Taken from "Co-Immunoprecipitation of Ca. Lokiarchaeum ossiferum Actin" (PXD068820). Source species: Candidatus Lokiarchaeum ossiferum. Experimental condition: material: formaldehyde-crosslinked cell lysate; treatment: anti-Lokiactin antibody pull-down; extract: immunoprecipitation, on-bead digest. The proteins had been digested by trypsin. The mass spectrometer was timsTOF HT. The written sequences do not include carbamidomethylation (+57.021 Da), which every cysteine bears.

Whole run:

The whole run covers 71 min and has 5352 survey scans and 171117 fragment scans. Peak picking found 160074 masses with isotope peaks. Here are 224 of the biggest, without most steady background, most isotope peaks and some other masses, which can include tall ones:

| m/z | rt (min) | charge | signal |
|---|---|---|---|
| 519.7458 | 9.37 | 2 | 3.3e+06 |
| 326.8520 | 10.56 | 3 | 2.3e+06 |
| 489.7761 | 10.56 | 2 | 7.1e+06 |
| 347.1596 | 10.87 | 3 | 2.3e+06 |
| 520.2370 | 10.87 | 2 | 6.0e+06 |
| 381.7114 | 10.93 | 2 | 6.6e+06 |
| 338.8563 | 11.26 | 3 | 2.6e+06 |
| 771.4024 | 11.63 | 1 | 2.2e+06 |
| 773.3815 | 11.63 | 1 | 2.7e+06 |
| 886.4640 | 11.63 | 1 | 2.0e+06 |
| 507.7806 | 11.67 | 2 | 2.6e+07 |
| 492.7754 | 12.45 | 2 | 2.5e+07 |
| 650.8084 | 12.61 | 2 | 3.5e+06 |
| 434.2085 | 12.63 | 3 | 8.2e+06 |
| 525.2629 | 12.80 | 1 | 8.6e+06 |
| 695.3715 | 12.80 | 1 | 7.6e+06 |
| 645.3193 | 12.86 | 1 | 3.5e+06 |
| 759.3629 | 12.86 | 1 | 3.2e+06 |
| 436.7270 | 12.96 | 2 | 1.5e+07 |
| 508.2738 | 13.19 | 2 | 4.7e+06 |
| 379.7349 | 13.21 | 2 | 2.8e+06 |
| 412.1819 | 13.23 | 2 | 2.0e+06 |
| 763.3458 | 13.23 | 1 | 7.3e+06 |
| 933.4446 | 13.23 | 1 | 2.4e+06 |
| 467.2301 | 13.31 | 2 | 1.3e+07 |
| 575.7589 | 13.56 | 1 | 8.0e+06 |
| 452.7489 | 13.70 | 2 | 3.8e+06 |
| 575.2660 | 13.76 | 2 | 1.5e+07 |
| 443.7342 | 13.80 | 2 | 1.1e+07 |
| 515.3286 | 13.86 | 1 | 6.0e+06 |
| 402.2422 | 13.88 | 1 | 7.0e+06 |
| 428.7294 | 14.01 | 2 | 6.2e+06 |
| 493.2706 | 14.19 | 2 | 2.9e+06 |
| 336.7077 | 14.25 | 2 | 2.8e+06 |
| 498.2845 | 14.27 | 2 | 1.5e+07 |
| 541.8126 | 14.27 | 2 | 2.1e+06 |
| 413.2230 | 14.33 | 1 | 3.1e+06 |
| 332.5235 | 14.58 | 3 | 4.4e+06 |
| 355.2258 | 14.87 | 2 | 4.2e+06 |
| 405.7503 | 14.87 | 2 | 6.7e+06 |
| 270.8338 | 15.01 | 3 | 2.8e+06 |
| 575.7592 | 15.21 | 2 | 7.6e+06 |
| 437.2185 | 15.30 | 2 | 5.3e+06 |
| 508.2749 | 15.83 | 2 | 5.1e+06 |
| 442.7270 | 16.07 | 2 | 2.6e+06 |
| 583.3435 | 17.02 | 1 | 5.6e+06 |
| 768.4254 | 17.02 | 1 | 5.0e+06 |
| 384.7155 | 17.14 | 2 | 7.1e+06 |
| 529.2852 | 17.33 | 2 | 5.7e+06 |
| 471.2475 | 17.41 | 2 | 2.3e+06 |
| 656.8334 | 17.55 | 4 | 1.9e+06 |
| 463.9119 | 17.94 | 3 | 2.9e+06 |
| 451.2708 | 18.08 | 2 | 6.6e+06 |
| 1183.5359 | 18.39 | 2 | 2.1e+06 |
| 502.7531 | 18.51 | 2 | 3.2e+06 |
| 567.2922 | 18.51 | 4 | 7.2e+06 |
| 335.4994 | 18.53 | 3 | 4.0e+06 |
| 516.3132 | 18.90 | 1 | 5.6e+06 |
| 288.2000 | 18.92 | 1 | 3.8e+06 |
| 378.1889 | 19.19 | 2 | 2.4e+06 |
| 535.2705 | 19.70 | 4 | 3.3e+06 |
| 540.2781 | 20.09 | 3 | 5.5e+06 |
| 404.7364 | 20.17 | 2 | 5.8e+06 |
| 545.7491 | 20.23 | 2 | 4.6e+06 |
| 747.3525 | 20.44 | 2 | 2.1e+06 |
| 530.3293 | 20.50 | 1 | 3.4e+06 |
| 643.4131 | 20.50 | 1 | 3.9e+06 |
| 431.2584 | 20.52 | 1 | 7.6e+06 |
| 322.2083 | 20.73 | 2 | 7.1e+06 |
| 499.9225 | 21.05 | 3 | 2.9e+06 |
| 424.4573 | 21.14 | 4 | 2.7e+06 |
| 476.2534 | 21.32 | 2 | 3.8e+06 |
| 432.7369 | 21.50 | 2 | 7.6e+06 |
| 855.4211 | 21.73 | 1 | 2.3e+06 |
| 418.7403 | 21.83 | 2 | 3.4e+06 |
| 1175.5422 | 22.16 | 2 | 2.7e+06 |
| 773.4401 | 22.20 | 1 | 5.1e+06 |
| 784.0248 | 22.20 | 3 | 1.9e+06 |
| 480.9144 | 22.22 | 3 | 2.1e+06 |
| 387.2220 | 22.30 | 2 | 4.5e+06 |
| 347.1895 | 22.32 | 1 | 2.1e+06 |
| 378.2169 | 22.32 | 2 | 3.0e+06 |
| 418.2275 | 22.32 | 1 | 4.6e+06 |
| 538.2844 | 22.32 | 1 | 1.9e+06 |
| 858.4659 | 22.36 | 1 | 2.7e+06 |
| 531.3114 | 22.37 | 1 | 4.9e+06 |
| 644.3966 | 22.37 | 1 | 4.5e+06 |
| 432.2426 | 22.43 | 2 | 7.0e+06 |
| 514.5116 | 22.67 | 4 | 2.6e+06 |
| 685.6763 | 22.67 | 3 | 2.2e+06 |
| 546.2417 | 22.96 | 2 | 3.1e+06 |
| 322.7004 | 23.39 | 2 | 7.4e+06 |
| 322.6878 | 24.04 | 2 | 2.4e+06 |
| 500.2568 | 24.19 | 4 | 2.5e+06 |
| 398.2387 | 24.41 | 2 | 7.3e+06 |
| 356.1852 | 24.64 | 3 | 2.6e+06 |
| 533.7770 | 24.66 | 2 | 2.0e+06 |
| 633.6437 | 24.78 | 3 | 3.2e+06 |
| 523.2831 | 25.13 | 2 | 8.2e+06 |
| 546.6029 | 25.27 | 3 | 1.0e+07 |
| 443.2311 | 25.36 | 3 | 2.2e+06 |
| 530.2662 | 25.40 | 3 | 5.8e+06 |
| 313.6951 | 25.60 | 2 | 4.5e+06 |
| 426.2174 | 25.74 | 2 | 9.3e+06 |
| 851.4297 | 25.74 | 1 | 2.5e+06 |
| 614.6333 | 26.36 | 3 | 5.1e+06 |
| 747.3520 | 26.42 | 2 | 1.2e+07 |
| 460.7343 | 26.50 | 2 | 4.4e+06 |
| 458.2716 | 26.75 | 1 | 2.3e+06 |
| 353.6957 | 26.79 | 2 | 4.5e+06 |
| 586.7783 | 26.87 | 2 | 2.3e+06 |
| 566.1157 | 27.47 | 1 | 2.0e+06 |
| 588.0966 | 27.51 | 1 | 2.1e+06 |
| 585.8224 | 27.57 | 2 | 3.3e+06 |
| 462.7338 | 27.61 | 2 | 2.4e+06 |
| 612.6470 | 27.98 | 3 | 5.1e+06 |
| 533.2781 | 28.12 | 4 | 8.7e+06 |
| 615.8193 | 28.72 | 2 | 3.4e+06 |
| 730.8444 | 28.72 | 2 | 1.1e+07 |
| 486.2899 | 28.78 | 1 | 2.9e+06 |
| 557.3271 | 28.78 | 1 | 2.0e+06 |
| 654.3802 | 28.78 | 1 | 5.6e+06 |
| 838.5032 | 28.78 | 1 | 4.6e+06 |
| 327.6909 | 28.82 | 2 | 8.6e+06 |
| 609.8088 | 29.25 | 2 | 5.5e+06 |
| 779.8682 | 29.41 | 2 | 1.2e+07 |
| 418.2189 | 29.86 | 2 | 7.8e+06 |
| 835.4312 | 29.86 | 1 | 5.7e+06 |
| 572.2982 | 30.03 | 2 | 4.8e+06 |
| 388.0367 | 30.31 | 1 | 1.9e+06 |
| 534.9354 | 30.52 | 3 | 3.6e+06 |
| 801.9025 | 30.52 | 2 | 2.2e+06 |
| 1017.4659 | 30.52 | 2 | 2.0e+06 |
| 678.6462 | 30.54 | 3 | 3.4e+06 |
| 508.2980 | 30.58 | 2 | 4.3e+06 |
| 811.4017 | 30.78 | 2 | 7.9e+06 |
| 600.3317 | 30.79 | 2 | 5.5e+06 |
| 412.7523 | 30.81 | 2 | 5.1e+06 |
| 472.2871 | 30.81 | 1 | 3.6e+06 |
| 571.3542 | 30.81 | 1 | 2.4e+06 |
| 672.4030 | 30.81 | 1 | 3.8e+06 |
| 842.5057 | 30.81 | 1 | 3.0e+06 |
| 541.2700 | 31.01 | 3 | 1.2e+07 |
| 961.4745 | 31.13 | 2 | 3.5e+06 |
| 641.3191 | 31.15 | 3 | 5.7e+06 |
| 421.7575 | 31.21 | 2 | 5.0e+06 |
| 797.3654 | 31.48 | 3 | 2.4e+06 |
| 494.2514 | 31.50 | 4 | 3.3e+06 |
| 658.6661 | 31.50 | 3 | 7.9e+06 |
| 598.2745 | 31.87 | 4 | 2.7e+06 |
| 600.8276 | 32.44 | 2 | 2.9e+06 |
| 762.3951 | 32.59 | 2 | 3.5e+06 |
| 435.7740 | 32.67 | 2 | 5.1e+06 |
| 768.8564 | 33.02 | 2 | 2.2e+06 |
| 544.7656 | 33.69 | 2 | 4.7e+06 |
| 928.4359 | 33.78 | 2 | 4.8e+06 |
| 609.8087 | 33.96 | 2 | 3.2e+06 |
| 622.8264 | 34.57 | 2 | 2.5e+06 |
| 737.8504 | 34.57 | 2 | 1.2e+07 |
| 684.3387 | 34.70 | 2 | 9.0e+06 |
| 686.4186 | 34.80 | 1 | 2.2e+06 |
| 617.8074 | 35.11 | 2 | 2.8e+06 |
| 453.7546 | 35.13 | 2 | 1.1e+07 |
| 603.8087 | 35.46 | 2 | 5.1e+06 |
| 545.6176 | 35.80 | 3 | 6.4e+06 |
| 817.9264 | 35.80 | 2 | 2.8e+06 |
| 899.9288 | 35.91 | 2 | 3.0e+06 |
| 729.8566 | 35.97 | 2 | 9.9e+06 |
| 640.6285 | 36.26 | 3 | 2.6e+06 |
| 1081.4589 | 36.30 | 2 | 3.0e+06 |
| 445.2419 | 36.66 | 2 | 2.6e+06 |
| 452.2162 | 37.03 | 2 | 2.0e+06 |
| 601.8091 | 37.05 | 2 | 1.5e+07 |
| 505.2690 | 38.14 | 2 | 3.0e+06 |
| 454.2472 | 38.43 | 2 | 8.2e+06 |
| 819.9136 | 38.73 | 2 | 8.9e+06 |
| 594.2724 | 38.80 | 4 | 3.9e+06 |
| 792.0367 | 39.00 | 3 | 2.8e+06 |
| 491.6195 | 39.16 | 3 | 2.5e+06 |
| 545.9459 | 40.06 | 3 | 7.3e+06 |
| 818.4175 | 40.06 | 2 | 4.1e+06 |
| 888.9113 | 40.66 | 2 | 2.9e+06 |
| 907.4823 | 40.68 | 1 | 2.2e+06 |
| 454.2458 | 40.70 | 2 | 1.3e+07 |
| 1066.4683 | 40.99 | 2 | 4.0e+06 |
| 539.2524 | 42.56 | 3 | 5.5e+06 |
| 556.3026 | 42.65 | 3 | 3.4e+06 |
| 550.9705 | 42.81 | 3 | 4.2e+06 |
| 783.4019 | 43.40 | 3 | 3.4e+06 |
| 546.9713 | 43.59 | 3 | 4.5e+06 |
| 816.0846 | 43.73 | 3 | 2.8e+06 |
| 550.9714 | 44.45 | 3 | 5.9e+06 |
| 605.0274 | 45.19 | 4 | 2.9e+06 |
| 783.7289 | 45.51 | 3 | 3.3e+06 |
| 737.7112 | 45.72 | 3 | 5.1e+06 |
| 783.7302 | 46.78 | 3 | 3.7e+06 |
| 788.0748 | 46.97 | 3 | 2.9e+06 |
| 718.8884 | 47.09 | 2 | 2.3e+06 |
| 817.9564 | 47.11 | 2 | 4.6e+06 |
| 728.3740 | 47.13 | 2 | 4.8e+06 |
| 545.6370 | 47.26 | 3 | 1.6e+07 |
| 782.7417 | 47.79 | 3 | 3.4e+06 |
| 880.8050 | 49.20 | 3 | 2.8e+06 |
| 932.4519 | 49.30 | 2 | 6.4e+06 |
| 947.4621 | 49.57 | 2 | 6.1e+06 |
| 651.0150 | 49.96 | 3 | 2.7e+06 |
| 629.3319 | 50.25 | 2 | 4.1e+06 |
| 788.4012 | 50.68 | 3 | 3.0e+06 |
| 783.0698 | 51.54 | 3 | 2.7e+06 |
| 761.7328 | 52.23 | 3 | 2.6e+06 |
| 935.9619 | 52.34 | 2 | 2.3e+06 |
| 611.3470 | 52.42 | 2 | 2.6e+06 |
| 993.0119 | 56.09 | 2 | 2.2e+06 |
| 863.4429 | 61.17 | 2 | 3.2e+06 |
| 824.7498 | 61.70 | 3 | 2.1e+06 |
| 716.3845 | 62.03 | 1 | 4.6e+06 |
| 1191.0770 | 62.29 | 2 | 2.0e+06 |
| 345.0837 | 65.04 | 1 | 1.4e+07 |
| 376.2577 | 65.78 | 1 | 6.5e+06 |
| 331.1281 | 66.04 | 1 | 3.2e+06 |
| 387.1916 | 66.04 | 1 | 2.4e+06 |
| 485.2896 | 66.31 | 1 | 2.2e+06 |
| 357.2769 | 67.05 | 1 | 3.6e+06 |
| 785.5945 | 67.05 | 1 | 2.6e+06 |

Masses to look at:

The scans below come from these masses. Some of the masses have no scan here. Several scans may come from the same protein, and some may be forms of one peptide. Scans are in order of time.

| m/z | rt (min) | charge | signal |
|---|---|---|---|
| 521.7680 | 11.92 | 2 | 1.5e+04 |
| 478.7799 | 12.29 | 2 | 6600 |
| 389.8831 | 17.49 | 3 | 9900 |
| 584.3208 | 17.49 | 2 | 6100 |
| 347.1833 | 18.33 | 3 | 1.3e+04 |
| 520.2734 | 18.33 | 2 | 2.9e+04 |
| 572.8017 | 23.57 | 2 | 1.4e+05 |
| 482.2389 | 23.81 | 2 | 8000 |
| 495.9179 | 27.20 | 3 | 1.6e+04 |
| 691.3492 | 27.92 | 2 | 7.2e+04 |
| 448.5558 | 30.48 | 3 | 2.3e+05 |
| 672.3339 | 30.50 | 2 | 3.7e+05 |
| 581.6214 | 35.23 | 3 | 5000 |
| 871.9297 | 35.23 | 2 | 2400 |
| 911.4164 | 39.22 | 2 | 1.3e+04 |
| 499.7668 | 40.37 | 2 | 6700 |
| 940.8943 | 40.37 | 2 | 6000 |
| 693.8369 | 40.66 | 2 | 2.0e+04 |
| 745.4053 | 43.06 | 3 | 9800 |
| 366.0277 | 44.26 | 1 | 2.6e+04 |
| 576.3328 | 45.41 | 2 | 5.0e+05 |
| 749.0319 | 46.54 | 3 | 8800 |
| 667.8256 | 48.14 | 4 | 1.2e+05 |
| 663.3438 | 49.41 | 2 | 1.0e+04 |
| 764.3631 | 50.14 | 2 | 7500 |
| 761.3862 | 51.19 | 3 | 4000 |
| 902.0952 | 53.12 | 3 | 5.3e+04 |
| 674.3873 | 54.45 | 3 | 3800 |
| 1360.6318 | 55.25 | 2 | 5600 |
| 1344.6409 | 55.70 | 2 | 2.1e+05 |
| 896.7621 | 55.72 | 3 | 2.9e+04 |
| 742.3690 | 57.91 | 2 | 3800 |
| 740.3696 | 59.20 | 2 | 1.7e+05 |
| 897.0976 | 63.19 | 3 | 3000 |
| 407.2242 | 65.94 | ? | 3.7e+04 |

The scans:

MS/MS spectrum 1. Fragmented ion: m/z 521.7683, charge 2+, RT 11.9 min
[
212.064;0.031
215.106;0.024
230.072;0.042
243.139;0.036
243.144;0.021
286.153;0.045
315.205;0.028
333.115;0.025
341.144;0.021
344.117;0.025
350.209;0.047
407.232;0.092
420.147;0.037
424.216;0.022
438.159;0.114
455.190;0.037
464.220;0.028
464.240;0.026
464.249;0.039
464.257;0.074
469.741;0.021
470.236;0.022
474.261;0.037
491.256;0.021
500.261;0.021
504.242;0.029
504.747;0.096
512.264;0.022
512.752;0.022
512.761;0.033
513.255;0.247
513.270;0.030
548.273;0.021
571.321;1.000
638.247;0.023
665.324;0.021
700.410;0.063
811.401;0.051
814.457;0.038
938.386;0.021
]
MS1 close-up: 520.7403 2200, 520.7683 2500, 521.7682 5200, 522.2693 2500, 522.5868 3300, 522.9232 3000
Peak labels: none
Leading candidate: none found

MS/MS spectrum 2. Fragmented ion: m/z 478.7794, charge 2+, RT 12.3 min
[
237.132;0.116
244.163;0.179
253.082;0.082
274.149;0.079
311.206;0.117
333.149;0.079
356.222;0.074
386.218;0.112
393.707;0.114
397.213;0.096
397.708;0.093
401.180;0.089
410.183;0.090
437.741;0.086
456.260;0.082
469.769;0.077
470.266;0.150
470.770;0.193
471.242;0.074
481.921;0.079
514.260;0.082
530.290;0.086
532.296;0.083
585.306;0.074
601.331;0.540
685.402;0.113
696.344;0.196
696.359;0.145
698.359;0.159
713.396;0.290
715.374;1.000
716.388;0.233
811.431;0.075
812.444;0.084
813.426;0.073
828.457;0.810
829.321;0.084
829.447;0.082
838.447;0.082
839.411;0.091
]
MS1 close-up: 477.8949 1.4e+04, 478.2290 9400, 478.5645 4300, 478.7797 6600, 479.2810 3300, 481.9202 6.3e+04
Peak labels:
y2: 244.163
b8-NH3²⁺: 397.213
int(NASQ): 401.180
precursor-H2O²⁺: 469.769
precursor-NH3²⁺: 470.266
y5: 530.290
y6: 601.331
a7: 685.402
b7-NH3: 696.359
b7: 713.396
y7: 715.374
y8-NH3: 811.431
y8: 828.457
Leading candidate: KLNASQAPK
P(correct): 0.75

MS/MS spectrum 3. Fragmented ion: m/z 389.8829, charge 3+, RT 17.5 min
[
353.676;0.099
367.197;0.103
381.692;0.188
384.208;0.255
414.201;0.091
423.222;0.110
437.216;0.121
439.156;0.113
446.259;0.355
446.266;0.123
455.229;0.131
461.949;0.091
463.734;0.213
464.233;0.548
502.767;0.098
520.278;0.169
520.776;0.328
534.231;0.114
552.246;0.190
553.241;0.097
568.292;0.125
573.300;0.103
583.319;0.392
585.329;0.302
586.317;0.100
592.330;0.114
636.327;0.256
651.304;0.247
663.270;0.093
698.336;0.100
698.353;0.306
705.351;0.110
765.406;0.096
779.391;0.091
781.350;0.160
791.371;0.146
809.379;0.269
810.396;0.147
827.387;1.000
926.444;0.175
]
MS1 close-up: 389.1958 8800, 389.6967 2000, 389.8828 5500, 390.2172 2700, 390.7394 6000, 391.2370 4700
Peak labels:
b7-NH3²⁺: 381.692
precursor-NH3³⁺: 384.208
y7²⁺: 414.201
int(HGIE): 437.216
int(EDHG): 439.156
y4: 446.259
y8²⁺: 463.734
y9²⁺: 520.278
b5-NH3: 568.292
y5: 583.319
b5: 585.329
y6: 698.353
b6-NH3: 705.351
b7: 779.391
y7-H2O: 809.379
y7: 827.387
y8: 926.444
Leading candidate: KLVEDHGIEK
P(correct): 0.99
From: Pyruvate synthase subunit PorA (NEF87_002874, A0ABY6HVV1)

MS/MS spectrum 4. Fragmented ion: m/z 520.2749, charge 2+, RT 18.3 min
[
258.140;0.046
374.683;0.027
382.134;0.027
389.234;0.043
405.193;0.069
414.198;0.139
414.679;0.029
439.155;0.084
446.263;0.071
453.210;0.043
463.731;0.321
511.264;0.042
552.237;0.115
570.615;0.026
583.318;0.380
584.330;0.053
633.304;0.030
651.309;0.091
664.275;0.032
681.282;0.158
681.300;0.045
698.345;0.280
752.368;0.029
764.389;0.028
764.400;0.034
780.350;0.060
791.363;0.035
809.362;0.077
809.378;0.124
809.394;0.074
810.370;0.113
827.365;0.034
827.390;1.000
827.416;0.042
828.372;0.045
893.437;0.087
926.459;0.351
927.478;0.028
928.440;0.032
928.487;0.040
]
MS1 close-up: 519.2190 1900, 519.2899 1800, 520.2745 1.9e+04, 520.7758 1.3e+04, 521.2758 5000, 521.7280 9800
Relative to scan 3, the neutral mass is about 128.09 Da lighter. The peaks in common include that scan's y4, y5, y6, y7, y7²⁺, y8 and y8²⁺. Moved by the same mass: scan 3's b7 to 651.309 (b6 here).
Peak labels:
y2-H2O: 258.140
int(EDH): 382.134
y3: 389.234
y7-H2O²⁺: 405.193
y7²⁺: 414.198
int(EDHG): 439.155
y4: 446.263
y8²⁺: 463.731
precursor-H2O²⁺: 511.264
y5: 583.318
b6-H2O: 633.304
b6: 651.309
y6: 698.345
b7: 764.389
y7-H2O: 809.378
y7-NH3: 810.370
y7: 827.390
b8: 893.437
y8: 926.459
Leading candidate: LVEDHGIEK
P(correct): 0.99
From: Pyruvate synthase subunit PorA (NEF87_002874, A0ABY6HVV1)

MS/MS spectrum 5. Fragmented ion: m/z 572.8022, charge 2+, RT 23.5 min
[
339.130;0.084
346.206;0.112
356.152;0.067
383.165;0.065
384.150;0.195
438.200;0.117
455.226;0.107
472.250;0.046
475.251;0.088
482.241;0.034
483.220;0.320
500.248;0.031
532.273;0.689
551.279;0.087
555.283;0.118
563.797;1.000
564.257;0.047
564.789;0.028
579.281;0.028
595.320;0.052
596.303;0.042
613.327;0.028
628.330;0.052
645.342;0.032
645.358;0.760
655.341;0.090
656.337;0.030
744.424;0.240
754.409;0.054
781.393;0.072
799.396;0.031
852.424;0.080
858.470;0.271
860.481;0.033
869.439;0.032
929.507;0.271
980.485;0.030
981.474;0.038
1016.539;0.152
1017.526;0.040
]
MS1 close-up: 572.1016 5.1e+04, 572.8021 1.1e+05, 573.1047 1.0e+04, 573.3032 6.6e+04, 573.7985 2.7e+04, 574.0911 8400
Peak labels: none
Leading candidate: unknown

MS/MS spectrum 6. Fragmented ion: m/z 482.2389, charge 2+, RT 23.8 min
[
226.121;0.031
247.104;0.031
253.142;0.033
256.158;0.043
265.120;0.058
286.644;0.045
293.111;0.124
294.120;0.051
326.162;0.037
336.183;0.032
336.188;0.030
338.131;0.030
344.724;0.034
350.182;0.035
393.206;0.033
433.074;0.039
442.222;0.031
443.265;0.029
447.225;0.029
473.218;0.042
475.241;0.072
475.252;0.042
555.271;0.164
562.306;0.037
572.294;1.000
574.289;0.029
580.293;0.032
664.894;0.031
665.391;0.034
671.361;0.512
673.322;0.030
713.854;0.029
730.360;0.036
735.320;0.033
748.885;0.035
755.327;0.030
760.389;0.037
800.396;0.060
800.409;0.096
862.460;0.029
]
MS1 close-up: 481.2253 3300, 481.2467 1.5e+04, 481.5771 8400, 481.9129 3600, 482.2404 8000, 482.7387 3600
Peak labels:
a2: 265.120
b2: 293.111
y5²⁺: 336.183
y3: 475.241
y4-NH3: 555.271
y4: 572.294
y5: 671.361
y6: 800.409
Leading candidate: YEVPYHR
P(correct): 0.99
From: Peptidase S8/S53 domain-containing protein (NEF87_001474, A0ABY6HNV3)

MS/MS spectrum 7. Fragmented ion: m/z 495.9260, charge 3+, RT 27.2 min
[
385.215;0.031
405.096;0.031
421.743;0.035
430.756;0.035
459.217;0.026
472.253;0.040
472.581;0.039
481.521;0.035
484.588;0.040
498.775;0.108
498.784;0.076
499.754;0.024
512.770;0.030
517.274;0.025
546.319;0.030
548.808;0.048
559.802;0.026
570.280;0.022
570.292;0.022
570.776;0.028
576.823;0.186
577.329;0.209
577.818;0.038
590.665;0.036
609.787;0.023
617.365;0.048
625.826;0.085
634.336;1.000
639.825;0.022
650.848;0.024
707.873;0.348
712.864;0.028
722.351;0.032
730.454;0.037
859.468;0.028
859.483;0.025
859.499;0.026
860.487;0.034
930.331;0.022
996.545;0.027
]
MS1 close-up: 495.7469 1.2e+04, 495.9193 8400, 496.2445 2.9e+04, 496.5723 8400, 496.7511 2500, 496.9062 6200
Peak labels:
y7-NH3²⁺: 421.743
y12³⁺: 472.253
y8²⁺: 498.775
y4: 546.319
y10²⁺: 576.823
y10²⁺ M+1: 577.329
y5: 617.365
y11-NH3²⁺: 625.826
y11²⁺: 634.336
y12²⁺: 707.873
y6: 730.454
y7: 859.483
y8: 996.545
Leading candidate: AFDGVHELAQEK(me)K
P(correct): 0.50
Also possible: AFDGVHELAQE(me)KK [0.35]
From: Glutamate dehydrogenase (NEF87_004432, A0ABY6HZ48)

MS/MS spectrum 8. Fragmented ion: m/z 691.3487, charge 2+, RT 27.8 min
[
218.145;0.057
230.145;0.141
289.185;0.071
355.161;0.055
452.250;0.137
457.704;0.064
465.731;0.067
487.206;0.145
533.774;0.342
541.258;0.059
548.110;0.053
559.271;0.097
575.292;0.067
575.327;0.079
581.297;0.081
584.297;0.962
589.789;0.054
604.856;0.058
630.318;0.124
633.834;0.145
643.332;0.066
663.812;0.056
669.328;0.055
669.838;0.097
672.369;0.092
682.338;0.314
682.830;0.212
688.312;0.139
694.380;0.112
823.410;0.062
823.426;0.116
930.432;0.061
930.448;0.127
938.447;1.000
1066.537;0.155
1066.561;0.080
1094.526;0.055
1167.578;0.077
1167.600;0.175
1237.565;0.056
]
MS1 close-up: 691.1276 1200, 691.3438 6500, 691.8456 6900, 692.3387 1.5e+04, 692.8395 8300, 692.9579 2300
Peak labels:
y3: 289.185
y4: 452.250
b8²⁺: 465.731
int(DEIE): 487.206
y9²⁺: 533.774
b5-H2O: 541.258
b5: 559.271
y10-H2O²⁺: 575.292
y5: 581.297
y10²⁺: 584.297
y11²⁺: 633.834
precursor-H2O²⁺: 682.338
precursor-NH3²⁺: 682.830
b6: 688.312
y6: 694.380
y7: 823.426
b8: 930.448
y8: 938.447
y9: 1066.537
y10: 1167.600
Leading candidate: DVTKDEIEYAAK
P(correct): 0.99
From: Pyruvate synthase subunit PorA (NEF87_002874, A0ABY6HVV1)

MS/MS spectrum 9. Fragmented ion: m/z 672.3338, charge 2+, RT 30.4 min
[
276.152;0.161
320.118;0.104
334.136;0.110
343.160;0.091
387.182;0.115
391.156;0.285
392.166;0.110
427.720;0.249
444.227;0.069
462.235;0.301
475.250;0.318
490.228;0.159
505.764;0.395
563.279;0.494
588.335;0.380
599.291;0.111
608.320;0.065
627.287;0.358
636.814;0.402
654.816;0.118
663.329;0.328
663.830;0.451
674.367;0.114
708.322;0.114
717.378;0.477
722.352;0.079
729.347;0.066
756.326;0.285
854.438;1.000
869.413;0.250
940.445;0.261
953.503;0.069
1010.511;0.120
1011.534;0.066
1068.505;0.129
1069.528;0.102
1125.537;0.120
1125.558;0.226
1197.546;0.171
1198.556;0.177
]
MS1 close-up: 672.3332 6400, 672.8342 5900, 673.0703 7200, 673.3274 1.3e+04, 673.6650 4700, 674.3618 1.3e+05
Peak labels:
y2: 276.152
b3: 334.136
y3-NH3: 387.182
b4: 391.156
y7²⁺: 427.720
a5: 462.235
y4: 475.250
b5: 490.228
y9²⁺: 505.764
y10²⁺: 563.279
y5: 588.335
a6: 599.291
b6: 627.287
y11²⁺: 636.814
precursor-H2O²⁺: 663.329
precursor-NH3²⁺: 663.830
y6: 717.378
b7: 756.326
y7: 854.438
b8: 869.413
b9: 940.445
y8: 953.503
y9: 1010.511
b10: 1068.505
y10: 1125.558
b11: 1197.546
b11 M+1: 1198.556
Leading candidate: AFDGVHELAQEK
P(correct): 0.99
From: Glutamate dehydrogenase (NEF87_004432, A0ABY6HZ48)

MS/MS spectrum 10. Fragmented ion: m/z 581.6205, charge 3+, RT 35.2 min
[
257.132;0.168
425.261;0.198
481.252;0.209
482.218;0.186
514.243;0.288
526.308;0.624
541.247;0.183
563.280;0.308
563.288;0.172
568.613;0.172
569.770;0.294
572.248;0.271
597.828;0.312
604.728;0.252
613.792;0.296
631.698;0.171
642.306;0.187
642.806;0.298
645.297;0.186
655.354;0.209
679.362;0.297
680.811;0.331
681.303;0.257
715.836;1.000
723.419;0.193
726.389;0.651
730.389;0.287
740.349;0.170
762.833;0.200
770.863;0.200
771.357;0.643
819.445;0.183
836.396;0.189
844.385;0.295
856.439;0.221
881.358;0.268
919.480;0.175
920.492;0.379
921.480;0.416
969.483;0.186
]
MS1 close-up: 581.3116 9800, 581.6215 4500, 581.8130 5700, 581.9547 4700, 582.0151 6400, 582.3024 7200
Peak labels:
y3: 425.261
y4: 526.308
y9-NH3²⁺: 541.247
y11²⁺: 613.792
y12²⁺: 642.306
y5: 655.354
y13²⁺: 715.836
y6: 726.389
y14-H2O²⁺: 770.863
y14-NH3²⁺: 771.357
y15²⁺: 836.396
y8: 969.483
Leading candidate: AIQFGGAENEAETLHR
P(correct): 0.99
From: Cell division coordinator CpoB (NEF87_003542, A0ABY6HY65)

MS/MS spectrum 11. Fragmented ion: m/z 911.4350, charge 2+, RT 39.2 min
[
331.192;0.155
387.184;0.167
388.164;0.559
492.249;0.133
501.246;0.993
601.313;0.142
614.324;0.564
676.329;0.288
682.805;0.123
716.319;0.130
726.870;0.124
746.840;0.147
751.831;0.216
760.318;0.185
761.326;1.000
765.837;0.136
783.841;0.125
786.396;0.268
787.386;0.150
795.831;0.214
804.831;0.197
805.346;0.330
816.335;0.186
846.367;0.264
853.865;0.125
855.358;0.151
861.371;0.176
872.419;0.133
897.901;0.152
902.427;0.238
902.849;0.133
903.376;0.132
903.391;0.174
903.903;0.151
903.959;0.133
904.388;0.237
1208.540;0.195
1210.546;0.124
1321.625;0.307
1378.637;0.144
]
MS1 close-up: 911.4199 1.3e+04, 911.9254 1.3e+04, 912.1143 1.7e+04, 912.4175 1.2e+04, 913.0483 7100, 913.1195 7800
Peak labels:
y3: 331.192
b3: 388.164
b4: 501.246
b5: 614.324
y13²⁺: 786.396
y7: 787.386
b7: 872.419
precursor-H2O²⁺: 902.427
y10: 1208.540
y11: 1321.625
Leading candidate: SYHLIEEYNLDNPSK
P(correct): 0.99
From: Pyruvate synthase subunit PorA (NEF87_002874, A0ABY6HVV1)

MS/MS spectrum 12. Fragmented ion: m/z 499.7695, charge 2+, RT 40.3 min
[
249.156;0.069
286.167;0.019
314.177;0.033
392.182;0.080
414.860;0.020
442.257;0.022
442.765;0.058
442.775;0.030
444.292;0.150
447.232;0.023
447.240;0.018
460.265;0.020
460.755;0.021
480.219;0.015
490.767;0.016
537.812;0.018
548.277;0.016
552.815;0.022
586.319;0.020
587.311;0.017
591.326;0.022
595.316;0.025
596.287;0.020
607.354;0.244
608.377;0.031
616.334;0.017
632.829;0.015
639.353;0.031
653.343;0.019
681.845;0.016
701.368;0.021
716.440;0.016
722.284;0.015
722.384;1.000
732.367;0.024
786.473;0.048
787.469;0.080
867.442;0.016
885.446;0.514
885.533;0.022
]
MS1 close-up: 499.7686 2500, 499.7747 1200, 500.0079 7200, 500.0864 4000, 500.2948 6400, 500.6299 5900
Peak labels:
b3: 392.182
y4: 444.292
precursor-H2O²⁺: 490.767
y5: 607.354
y6: 722.384
y7-H2O: 867.442
y7: 885.446
Leading candidate: LYDYLGVR
P(correct): 0.99
From: Pyruvate synthase subunit PorA (NEF87_002874, A0ABY6HVV1)

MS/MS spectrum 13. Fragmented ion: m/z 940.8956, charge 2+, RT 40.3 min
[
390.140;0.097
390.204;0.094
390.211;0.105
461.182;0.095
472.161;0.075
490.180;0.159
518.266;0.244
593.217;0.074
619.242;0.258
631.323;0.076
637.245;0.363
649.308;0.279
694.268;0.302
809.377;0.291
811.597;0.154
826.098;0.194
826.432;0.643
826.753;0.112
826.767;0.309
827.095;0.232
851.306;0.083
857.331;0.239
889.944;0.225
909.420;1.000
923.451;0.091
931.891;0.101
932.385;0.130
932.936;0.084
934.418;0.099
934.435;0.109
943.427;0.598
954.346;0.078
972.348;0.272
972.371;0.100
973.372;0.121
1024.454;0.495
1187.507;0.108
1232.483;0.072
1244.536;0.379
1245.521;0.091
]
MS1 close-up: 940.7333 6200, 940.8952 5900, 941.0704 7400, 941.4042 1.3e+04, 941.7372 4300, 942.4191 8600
Peak labels:
y4: 390.211
b5-H2O: 472.161
b5: 490.180
y5: 518.266
b6-H2O: 619.242
b6: 637.245
y6: 649.308
b7: 694.268
b8: 857.331
y8: 909.420
precursor-H2O²⁺: 931.891
precursor-NH3²⁺: 932.385
b9-H2O: 954.346
b9: 972.348
y9: 1024.454
y10: 1187.507
b11: 1232.483
y11: 1244.536
Leading candidate: STADDFGYDPYMQGTGR
P(correct): 0.99
From: Peptidase S8/S53 domain-containing protein (NEF87_001474, A0ABY6HNV3)

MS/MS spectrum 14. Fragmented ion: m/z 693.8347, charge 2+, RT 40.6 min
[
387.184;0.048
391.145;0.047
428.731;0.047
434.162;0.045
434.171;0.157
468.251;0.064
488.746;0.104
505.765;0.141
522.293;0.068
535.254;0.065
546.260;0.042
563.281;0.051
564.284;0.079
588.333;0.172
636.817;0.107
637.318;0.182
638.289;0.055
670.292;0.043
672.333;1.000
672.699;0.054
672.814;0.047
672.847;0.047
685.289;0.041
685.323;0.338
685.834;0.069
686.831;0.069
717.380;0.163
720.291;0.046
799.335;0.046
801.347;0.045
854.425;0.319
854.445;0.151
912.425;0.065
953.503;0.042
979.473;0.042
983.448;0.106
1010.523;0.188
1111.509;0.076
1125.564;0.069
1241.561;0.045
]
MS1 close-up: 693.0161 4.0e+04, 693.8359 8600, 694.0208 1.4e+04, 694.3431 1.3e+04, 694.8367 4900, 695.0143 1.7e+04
Compared with scan 9, this peptide measures about 43.00 Da heavier. Recurring here: that scan's y6, y7, y8, y9, y9²⁺, y10, y10²⁺ and y11²⁺. Shifted by that mass: that scan's b6 to 670.292, b7 to 799.335, b8 to 912.425, b9 to 983.448, b10 to 1111.509.
Peak labels:
y3-NH3: 387.184
b4: 434.171
y8-H2O²⁺: 468.251
y9²⁺: 505.765
y10²⁺: 563.281
y5: 588.333
y11²⁺: 636.817
b6: 670.292
precursor-NH3²⁺: 685.323
y6: 717.380
b7: 799.335
y7: 854.445
b8: 912.425
y8: 953.503
b9: 983.448
y9: 1010.523
b10: 1111.509
y10: 1125.564
Leading candidate: (carb)-AFDGVHELAQEK
P(correct): 0.85
From: Glutamate dehydrogenase (NEF87_004432, A0ABY6HZ48)

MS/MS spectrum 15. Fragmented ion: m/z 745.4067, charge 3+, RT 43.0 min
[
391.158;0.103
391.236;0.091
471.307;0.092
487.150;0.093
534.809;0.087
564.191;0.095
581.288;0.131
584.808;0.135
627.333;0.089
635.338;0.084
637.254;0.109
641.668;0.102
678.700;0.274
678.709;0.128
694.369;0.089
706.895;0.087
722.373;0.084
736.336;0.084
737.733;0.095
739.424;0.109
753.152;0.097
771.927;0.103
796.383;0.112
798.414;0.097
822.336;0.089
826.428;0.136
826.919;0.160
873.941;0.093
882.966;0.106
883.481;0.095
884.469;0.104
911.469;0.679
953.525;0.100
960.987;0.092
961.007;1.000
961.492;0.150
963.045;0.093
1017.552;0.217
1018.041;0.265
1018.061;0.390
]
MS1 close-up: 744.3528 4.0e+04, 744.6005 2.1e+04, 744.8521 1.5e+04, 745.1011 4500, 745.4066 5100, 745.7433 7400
Peak labels:
y5: 581.288
y19³⁺: 678.700
y6: 694.369
y15²⁺: 826.428
y16-H2O²⁺: 873.941
y16²⁺: 882.966
b17-NH3²⁺: 883.481
y17²⁺: 911.469
y18²⁺: 961.007
y19²⁺: 1017.552
y19²⁺ M+1: 1018.061
Leading candidate: SLIVGLGGRDVTKDEIEYAAK
P(correct): 0.90
From: Pyruvate synthase subunit PorA (NEF87_002874, A0ABY6HVV1)

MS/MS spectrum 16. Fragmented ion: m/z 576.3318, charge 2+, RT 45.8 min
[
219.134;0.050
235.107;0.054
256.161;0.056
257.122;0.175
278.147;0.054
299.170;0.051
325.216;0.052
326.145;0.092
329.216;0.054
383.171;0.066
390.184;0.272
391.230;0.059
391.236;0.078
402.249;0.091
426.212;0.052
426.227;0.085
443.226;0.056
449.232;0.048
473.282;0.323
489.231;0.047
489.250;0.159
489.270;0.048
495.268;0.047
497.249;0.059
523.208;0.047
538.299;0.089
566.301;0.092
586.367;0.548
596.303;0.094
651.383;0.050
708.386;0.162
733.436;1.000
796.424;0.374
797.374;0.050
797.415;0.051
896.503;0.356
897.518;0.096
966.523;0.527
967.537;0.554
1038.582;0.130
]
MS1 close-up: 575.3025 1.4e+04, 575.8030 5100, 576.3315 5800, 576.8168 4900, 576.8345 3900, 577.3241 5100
Peak labels:
int(AY): 235.107
b3: 256.161
int(AVQ): 299.170
y3: 402.249
y4: 473.282
a5: 538.299
b5: 566.301
y5: 586.367
y6: 733.436
y7: 896.503
y8: 967.537
y9: 1038.582
Leading candidate: LAAYFIAVQR
P(correct): 0.99
From: Glutamate dehydrogenase (NEF87_004432, A0ABY6HZ48)

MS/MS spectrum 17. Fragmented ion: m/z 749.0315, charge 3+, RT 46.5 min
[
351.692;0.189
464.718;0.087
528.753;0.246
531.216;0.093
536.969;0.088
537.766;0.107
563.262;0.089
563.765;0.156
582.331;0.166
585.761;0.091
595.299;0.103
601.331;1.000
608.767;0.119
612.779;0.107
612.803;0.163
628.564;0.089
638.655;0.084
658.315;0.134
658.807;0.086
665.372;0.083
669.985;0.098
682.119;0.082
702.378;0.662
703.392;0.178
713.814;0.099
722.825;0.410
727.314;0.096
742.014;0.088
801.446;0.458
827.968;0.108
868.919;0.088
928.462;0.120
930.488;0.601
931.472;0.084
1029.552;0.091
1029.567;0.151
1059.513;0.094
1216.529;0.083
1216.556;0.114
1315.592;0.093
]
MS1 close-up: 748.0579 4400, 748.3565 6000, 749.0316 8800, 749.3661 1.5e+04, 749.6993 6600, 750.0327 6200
Peak labels: none
Leading candidate: not identified

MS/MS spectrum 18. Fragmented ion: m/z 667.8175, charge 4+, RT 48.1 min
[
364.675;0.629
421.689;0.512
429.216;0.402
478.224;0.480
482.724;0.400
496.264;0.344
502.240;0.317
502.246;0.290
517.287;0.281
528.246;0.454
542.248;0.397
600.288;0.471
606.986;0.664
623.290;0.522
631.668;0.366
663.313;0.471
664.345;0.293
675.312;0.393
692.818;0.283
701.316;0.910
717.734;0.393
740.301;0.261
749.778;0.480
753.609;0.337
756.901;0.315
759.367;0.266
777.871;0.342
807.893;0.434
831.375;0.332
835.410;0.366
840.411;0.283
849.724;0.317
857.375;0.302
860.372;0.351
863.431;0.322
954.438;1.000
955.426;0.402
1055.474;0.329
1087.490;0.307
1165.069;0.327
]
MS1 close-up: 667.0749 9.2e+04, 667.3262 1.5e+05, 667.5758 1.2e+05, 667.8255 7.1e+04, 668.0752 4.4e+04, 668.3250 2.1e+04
Peak labels:
b6²⁺: 364.675
b4: 502.246
y9²⁺: 528.246
b10-H2O²⁺: 542.248
precursor-H2O⁴⁺: 663.313
b13-NH3²⁺: 692.818
b13²⁺: 701.316
y7: 857.375
y16²⁺: 863.431
y8: 954.438
b18-NH3²⁺: 955.426
y9: 1055.474
Leading candidate: HHLNPENTGTWGGIVTPDYFAEGR
P(correct): 0.90
From: Pyruvate synthase subunit PorA (NEF87_002874, A0ABY6HVV1)

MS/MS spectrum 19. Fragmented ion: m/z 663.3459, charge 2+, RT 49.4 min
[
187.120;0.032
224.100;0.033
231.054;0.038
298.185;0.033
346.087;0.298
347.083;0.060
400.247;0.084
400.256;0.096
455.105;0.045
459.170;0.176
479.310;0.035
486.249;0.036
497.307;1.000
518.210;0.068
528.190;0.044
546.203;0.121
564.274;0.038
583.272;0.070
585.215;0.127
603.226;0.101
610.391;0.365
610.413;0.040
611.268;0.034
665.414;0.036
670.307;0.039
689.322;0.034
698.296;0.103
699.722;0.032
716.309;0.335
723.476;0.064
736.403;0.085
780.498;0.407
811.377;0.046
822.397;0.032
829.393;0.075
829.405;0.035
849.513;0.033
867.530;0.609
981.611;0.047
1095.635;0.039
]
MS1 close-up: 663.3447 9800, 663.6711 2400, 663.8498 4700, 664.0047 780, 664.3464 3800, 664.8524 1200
Peak labels:
b3: 346.087
y4: 400.256
b4: 459.170
y5: 497.307
a5: 518.210
b5-H2O: 528.190
b5: 546.203
b6-H2O: 585.215
b6: 603.226
y6: 610.391
b7-H2O: 698.296
b7: 716.309
y7: 723.476
y8: 780.498
b8-H2O: 811.377
b8: 829.393
y9-H2O: 849.513
y9: 867.530
y11: 1095.635
Leading candidate: DDDLSGILPPVGK
P(correct): 0.99
From: Pyruvate synthase subunit PorA (NEF87_002874, A0ABY6HVV1)

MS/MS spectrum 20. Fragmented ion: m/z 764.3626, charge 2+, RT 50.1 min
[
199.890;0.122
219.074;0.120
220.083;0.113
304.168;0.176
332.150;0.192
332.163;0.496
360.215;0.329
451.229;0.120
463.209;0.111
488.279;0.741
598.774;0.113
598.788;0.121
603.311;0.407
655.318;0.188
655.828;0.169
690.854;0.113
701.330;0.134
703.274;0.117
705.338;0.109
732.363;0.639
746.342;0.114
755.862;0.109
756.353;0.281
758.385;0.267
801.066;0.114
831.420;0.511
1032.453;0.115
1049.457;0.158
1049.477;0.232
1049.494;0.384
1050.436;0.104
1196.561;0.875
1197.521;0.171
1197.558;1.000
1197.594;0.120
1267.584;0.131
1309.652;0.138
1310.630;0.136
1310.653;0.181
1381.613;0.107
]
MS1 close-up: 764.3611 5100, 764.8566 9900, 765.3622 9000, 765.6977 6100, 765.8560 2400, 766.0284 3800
Peak labels:
a3: 304.168
b3: 332.163
y4: 488.279
y9²⁺: 598.788
y5: 603.311
y10²⁺: 655.318
y11²⁺: 690.854
precursor-CH4SO²⁺: 732.363
precursor-NH3²⁺: 755.862
y7: 831.420
y8-NH3: 1032.453
y8: 1049.494
y9: 1196.561
y9 M+1: 1197.558
b10: 1267.584
y10: 1309.652
y10 M+1: 1310.653
b11: 1381.613
Leading candidate: M(ox)ALFW(diox)DLDQVNK
P(correct): 0.90
From: Glutamate dehydrogenase (NEF87_004432, A0ABY6HZ48)

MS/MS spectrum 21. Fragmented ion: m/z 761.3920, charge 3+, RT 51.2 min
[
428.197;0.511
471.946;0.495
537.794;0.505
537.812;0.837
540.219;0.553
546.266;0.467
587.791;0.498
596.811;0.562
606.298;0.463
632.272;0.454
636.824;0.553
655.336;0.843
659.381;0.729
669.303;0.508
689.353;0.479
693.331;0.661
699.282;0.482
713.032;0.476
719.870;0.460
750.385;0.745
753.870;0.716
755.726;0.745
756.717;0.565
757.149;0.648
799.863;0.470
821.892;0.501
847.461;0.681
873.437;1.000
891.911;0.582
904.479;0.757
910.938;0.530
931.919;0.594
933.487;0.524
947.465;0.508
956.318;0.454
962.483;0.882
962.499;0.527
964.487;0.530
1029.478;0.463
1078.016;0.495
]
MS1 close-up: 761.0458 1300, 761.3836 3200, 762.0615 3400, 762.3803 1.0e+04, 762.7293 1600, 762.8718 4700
Peak labels: none
Leading candidate: unknown

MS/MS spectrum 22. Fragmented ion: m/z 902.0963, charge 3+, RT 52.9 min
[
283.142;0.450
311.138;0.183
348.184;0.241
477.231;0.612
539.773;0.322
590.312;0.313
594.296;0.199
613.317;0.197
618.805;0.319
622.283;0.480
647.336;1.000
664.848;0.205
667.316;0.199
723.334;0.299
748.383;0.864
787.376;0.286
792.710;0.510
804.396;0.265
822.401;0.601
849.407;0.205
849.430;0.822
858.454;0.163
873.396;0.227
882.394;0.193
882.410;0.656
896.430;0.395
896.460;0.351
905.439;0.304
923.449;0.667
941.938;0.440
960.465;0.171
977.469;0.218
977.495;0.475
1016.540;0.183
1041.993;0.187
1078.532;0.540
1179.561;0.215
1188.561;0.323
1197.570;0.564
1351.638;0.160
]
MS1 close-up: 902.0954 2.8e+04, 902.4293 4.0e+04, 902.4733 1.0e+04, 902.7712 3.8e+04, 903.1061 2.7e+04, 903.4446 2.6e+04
Peak labels:
a2: 283.142
b2: 311.138
y3: 348.184
y4: 477.231
y10²⁺: 539.773
y5: 590.312
a5: 594.296
int(PDVTVT): 613.317
y12²⁺: 618.805
b5: 622.283
y6: 647.336
y13-H2O²⁺: 667.316
b6: 723.334
y7: 748.383
b7-H2O: 804.396
b7: 822.401
y8: 849.430
y16-H2O²⁺: 882.410
precursor-NH3³⁺: 896.430
b8-H2O: 905.439
b8: 923.449
y17²⁺: 941.938
y9-NH3: 960.465
y9: 977.495
y19²⁺: 1041.993
y10: 1078.532
y22-H2O²⁺: 1188.561
y22²⁺: 1197.570
y13: 1351.638
Leading candidate: YFPDVTVTW(ox)EVDGTTQTTGIENSK
P(correct): 0.70

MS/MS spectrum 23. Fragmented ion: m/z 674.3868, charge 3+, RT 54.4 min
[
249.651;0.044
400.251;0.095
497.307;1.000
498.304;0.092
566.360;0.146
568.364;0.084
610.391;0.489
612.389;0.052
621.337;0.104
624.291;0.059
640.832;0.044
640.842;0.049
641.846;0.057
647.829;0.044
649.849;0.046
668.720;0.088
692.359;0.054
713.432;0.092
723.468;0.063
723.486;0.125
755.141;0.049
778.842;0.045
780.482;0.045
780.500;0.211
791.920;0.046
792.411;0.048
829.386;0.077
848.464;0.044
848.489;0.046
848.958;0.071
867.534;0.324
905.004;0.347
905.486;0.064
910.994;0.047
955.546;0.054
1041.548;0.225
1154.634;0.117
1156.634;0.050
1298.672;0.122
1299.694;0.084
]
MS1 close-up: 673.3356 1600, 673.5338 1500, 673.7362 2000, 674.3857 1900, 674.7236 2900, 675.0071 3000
Against scan 19, the neutral mass is about 695.46 Da heavier. Shared peaks include scan 19's y4, y5, y6, y7, y8 and y9. Shifted by that mass: scan 19's b3 to 1041.548 (b9 here), b4 to 1154.634 (b10 here), b6 to 1298.672 (b12 here).
Peak labels:
y4: 400.251
y5: 497.307
b5: 568.364
y6: 610.391
b11²⁺: 621.337
b12-H2O²⁺: 640.842
b12²⁺: 649.849
precursor-NH3³⁺: 668.720
y7: 723.468
y8: 780.500
y15²⁺: 791.920
y16²⁺: 848.464
y16²⁺ M+1: 848.958
y9: 867.534
y17²⁺: 905.004
b9: 1041.548
b10: 1154.634
b12: 1298.672
Leading candidate: IVILEKDDDLSGILPPVGK
P(correct): 0.99
From: Pyruvate synthase subunit PorA (NEF87_002874, A0ABY6HVV1)

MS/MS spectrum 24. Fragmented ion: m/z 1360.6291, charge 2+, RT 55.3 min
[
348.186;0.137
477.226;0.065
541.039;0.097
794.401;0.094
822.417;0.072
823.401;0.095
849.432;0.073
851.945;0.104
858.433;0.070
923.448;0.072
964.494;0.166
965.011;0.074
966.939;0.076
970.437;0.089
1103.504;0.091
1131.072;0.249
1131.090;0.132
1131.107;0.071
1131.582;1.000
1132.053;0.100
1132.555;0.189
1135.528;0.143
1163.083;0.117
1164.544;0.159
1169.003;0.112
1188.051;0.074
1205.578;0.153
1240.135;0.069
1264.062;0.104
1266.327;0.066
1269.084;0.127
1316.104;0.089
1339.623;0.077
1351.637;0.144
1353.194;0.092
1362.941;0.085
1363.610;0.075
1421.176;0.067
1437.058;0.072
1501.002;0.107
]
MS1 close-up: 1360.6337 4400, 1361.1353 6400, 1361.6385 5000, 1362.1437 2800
Peak labels:
y3: 348.186
y4: 477.226
b7: 822.417
y8: 849.432
b8: 923.448
y22²⁺: 1205.578
y13: 1351.637
Leading candidate: YFPDVTVTW(diox)EVDGTTQTTGIENSK
P(correct): 0.35

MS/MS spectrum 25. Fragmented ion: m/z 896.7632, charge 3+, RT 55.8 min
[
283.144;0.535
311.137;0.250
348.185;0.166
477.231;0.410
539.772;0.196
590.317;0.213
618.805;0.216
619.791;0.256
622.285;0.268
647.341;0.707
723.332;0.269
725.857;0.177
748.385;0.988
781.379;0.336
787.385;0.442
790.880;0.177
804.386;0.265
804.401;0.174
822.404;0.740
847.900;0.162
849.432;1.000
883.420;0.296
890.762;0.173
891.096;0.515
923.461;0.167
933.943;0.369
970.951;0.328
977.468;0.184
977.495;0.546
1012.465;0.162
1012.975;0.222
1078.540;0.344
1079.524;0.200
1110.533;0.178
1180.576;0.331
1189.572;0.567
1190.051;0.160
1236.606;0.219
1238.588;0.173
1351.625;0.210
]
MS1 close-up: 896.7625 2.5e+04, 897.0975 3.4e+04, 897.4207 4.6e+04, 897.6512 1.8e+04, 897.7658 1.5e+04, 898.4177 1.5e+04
Peak labels:
a2: 283.144
b2: 311.137
y3: 348.185
y4: 477.231
y10²⁺: 539.772
y5: 590.317
y12²⁺: 618.805
b5: 622.285
y6: 647.341
b6: 723.332
y14²⁺: 725.857
y7: 748.385
y15-H2O²⁺: 781.379
b7-H2O: 804.386
b7: 822.404
y8: 849.432
y16²⁺: 883.420
precursor-H2O³⁺: 890.762
precursor-NH3³⁺: 891.096
b8: 923.461
y17²⁺: 933.943
y9: 977.495
y10: 1078.540
y22-H2O²⁺: 1180.576
y22²⁺: 1189.572
y12: 1236.606
b10: 1238.588
y13: 1351.625
Leading candidate: YFPDVTVTWEVDGTTQTTGIENSK
P(correct): 0.99

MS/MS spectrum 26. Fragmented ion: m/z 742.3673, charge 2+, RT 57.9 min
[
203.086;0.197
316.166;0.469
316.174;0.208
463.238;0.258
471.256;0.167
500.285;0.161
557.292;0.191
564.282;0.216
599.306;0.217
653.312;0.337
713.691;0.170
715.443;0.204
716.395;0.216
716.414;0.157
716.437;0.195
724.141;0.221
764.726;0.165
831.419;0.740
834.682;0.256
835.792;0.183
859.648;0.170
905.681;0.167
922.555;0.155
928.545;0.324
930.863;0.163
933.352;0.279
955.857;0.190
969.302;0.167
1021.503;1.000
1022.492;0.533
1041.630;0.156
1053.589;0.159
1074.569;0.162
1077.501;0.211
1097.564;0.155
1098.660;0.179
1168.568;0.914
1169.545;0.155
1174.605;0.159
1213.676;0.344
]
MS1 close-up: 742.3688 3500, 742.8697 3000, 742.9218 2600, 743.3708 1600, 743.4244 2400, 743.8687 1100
Peak labels:
b2: 203.086
b3: 316.166
b4: 463.238
y4-NH3: 471.256
b5: 653.312
y6: 716.395
y7: 831.419
y8: 1021.503
y9: 1168.568
Leading candidate: MALFW(kyn)DLDQVNK
P(correct): 0.40
From: Glutamate dehydrogenase (NEF87_004432, A0ABY6HZ48), if the peptide is right

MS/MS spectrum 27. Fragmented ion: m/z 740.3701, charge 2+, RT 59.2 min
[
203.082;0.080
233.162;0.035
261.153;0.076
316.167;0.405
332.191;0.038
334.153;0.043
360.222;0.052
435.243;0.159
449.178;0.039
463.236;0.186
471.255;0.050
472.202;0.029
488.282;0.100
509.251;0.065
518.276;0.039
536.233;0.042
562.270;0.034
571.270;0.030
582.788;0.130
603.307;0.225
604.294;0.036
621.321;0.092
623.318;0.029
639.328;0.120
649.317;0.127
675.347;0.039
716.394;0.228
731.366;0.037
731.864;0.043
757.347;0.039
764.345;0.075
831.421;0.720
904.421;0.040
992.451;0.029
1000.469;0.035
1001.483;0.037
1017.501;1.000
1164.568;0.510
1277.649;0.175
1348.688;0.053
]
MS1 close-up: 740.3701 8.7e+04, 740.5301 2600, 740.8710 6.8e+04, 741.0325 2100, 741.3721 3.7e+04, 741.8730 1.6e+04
Relative to scan 20, this peptide measures about 47.99 Da lighter. Shared peaks include that scan's y4, y5 and y7.
Peak labels:
b2: 203.082
y2: 261.153
b3: 316.167
int(FW): 334.153
y3: 360.222
a4: 435.243
int(FWD): 449.178
b4: 463.236
y4-NH3: 471.255
int(DLDQ): 472.202
y4: 488.282
y8²⁺: 509.251
int(ALFW): 518.276
y9²⁺: 582.788
y5: 603.307
a5: 621.321
y10²⁺: 639.328
b5: 649.317
y6: 716.394
precursor-H2O²⁺: 731.366
precursor-NH3²⁺: 731.864
b6: 764.345
y7: 831.421
b8: 992.451
y8-NH3: 1000.469
y8: 1017.501
y9: 1164.568
y10: 1277.649
y11: 1348.688
Leading candidate: MALFWDLDQVNK
P(correct): 0.99
From: Glutamate dehydrogenase (NEF87_004432, A0ABY6HZ48)

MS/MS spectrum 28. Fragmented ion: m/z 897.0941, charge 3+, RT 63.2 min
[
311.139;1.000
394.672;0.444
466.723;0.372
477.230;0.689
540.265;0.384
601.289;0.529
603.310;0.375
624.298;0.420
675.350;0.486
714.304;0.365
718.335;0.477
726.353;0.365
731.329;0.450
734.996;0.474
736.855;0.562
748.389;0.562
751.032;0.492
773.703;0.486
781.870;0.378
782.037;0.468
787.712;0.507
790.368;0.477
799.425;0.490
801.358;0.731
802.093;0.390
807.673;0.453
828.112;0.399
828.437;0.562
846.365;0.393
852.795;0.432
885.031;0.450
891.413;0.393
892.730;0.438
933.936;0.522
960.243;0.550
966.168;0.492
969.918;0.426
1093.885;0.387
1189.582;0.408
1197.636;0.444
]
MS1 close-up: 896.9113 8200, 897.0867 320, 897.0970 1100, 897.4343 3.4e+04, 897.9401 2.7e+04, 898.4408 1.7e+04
Peak labels: none
Leading candidate: not identified

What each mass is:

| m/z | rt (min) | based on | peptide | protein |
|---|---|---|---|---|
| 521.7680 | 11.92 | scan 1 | unlabelled | - |
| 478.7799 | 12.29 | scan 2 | KLNASQAPK (uncertain) | - |
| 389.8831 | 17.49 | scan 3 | KLVEDHGIEK | Pyruvate synthase subunit PorA (A0ABY6HVV1) |
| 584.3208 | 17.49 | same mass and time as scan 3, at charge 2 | KLVEDHGIEK | Pyruvate synthase subunit PorA (A0ABY6HVV1) |
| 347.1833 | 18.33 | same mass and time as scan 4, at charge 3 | LVEDHGIEK | Pyruvate synthase subunit PorA (A0ABY6HVV1) |
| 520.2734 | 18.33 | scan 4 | LVEDHGIEK | Pyruvate synthase subunit PorA (A0ABY6HVV1) |
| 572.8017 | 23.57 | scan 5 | unlabelled | - |
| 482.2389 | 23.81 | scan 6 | YEVPYHR | Peptidase S8/S53 domain-containing protein (A0ABY6HNV3) |
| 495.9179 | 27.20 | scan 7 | AFDGVHELAQEK(me)K (site uncertain) | Glutamate dehydrogenase (A0ABY6HZ48) |
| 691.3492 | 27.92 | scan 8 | DVTKDEIEYAAK | Pyruvate synthase subunit PorA (A0ABY6HVV1) |
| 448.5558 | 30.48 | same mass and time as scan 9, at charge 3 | AFDGVHELAQEK | Glutamate dehydrogenase (A0ABY6HZ48) |
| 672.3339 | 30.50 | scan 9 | AFDGVHELAQEK | Glutamate dehydrogenase (A0ABY6HZ48) |
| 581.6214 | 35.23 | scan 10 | AIQFGGAENEAETLHR | Cell division coordinator CpoB (A0ABY6HY65) |
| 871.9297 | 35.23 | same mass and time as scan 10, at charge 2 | AIQFGGAENEAETLHR | Cell division coordinator CpoB (A0ABY6HY65) |
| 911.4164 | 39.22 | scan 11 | SYHLIEEYNLDNPSK | Pyruvate synthase subunit PorA (A0ABY6HVV1) |
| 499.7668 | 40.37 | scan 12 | LYDYLGVR | Pyruvate synthase subunit PorA (A0ABY6HVV1) |
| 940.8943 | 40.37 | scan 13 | STADDFGYDPYMQGTGR | Peptidase S8/S53 domain-containing protein (A0ABY6HNV3) |
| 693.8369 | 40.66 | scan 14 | (carb)-AFDGVHELAQEK | Glutamate dehydrogenase (A0ABY6HZ48) |
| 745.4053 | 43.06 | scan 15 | SLIVGLGGRDVTKDEIEYAAK | Pyruvate synthase subunit PorA (A0ABY6HVV1) |
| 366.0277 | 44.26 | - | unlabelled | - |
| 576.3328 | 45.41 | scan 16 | LAAYFIAVQR | Glutamate dehydrogenase (A0ABY6HZ48) |
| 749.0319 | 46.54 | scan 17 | unlabelled | - |
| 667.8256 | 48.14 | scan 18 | HHLNPENTGTWGGIVTPDYFAEGR | Pyruvate synthase subunit PorA (A0ABY6HVV1) |
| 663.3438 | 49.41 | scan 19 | DDDLSGILPPVGK | Pyruvate synthase subunit PorA (A0ABY6HVV1) |
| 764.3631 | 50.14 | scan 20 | M(ox)ALFW(diox)DLDQVNK | Glutamate dehydrogenase (A0ABY6HZ48) |
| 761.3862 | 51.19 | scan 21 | unlabelled | - |
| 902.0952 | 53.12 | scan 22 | YFPDVTVTW(ox)EVDGTTQTTGIENSK (uncertain) | - |
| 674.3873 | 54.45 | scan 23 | IVILEKDDDLSGILPPVGK | Pyruvate synthase subunit PorA (A0ABY6HVV1) |
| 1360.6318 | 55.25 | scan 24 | YFPDVTVTW(diox)EVDGTTQTTGIENSK (only a guess) | - |
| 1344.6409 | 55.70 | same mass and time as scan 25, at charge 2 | YFPDVTVTWEVDGTTQTTGIENSK | - |
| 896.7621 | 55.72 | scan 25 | YFPDVTVTWEVDGTTQTTGIENSK | - |
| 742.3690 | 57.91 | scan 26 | MALFW(kyn)DLDQVNK (only a guess) | Glutamate dehydrogenase (A0ABY6HZ48), if the peptide is right |
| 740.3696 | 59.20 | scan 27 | MALFWDLDQVNK | Glutamate dehydrogenase (A0ABY6HZ48) |
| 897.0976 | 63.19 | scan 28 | unlabelled | - |
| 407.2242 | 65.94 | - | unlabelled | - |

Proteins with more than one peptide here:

- Scans 3, 4, 8, 11, 12, 15, 18, 19 and 23: 9 peptides of Pyruvate synthase subunit PorA (NEF87_002874, A0ABY6HVV1). These scans cover residues 208-231, 259-273, 314-342, 357-377 and 389-396 of its 407 residues.
- Scans 6 and 13: 2 peptides of Peptidase S8/S53 domain-containing protein (NEF87_001474, A0ABY6HNV3). These scans cover residues 726-742 and 775-781 of its 1712 residues.
- Scans 7, 9, 14, 16, 20 and 27: 4 peptides of Glutamate dehydrogenase (NEF87_004432, A0ABY6HZ48). These scans cover residues 360-371, 380-392 and 397-406 of its 418 residues. Scan 26 may belong here too.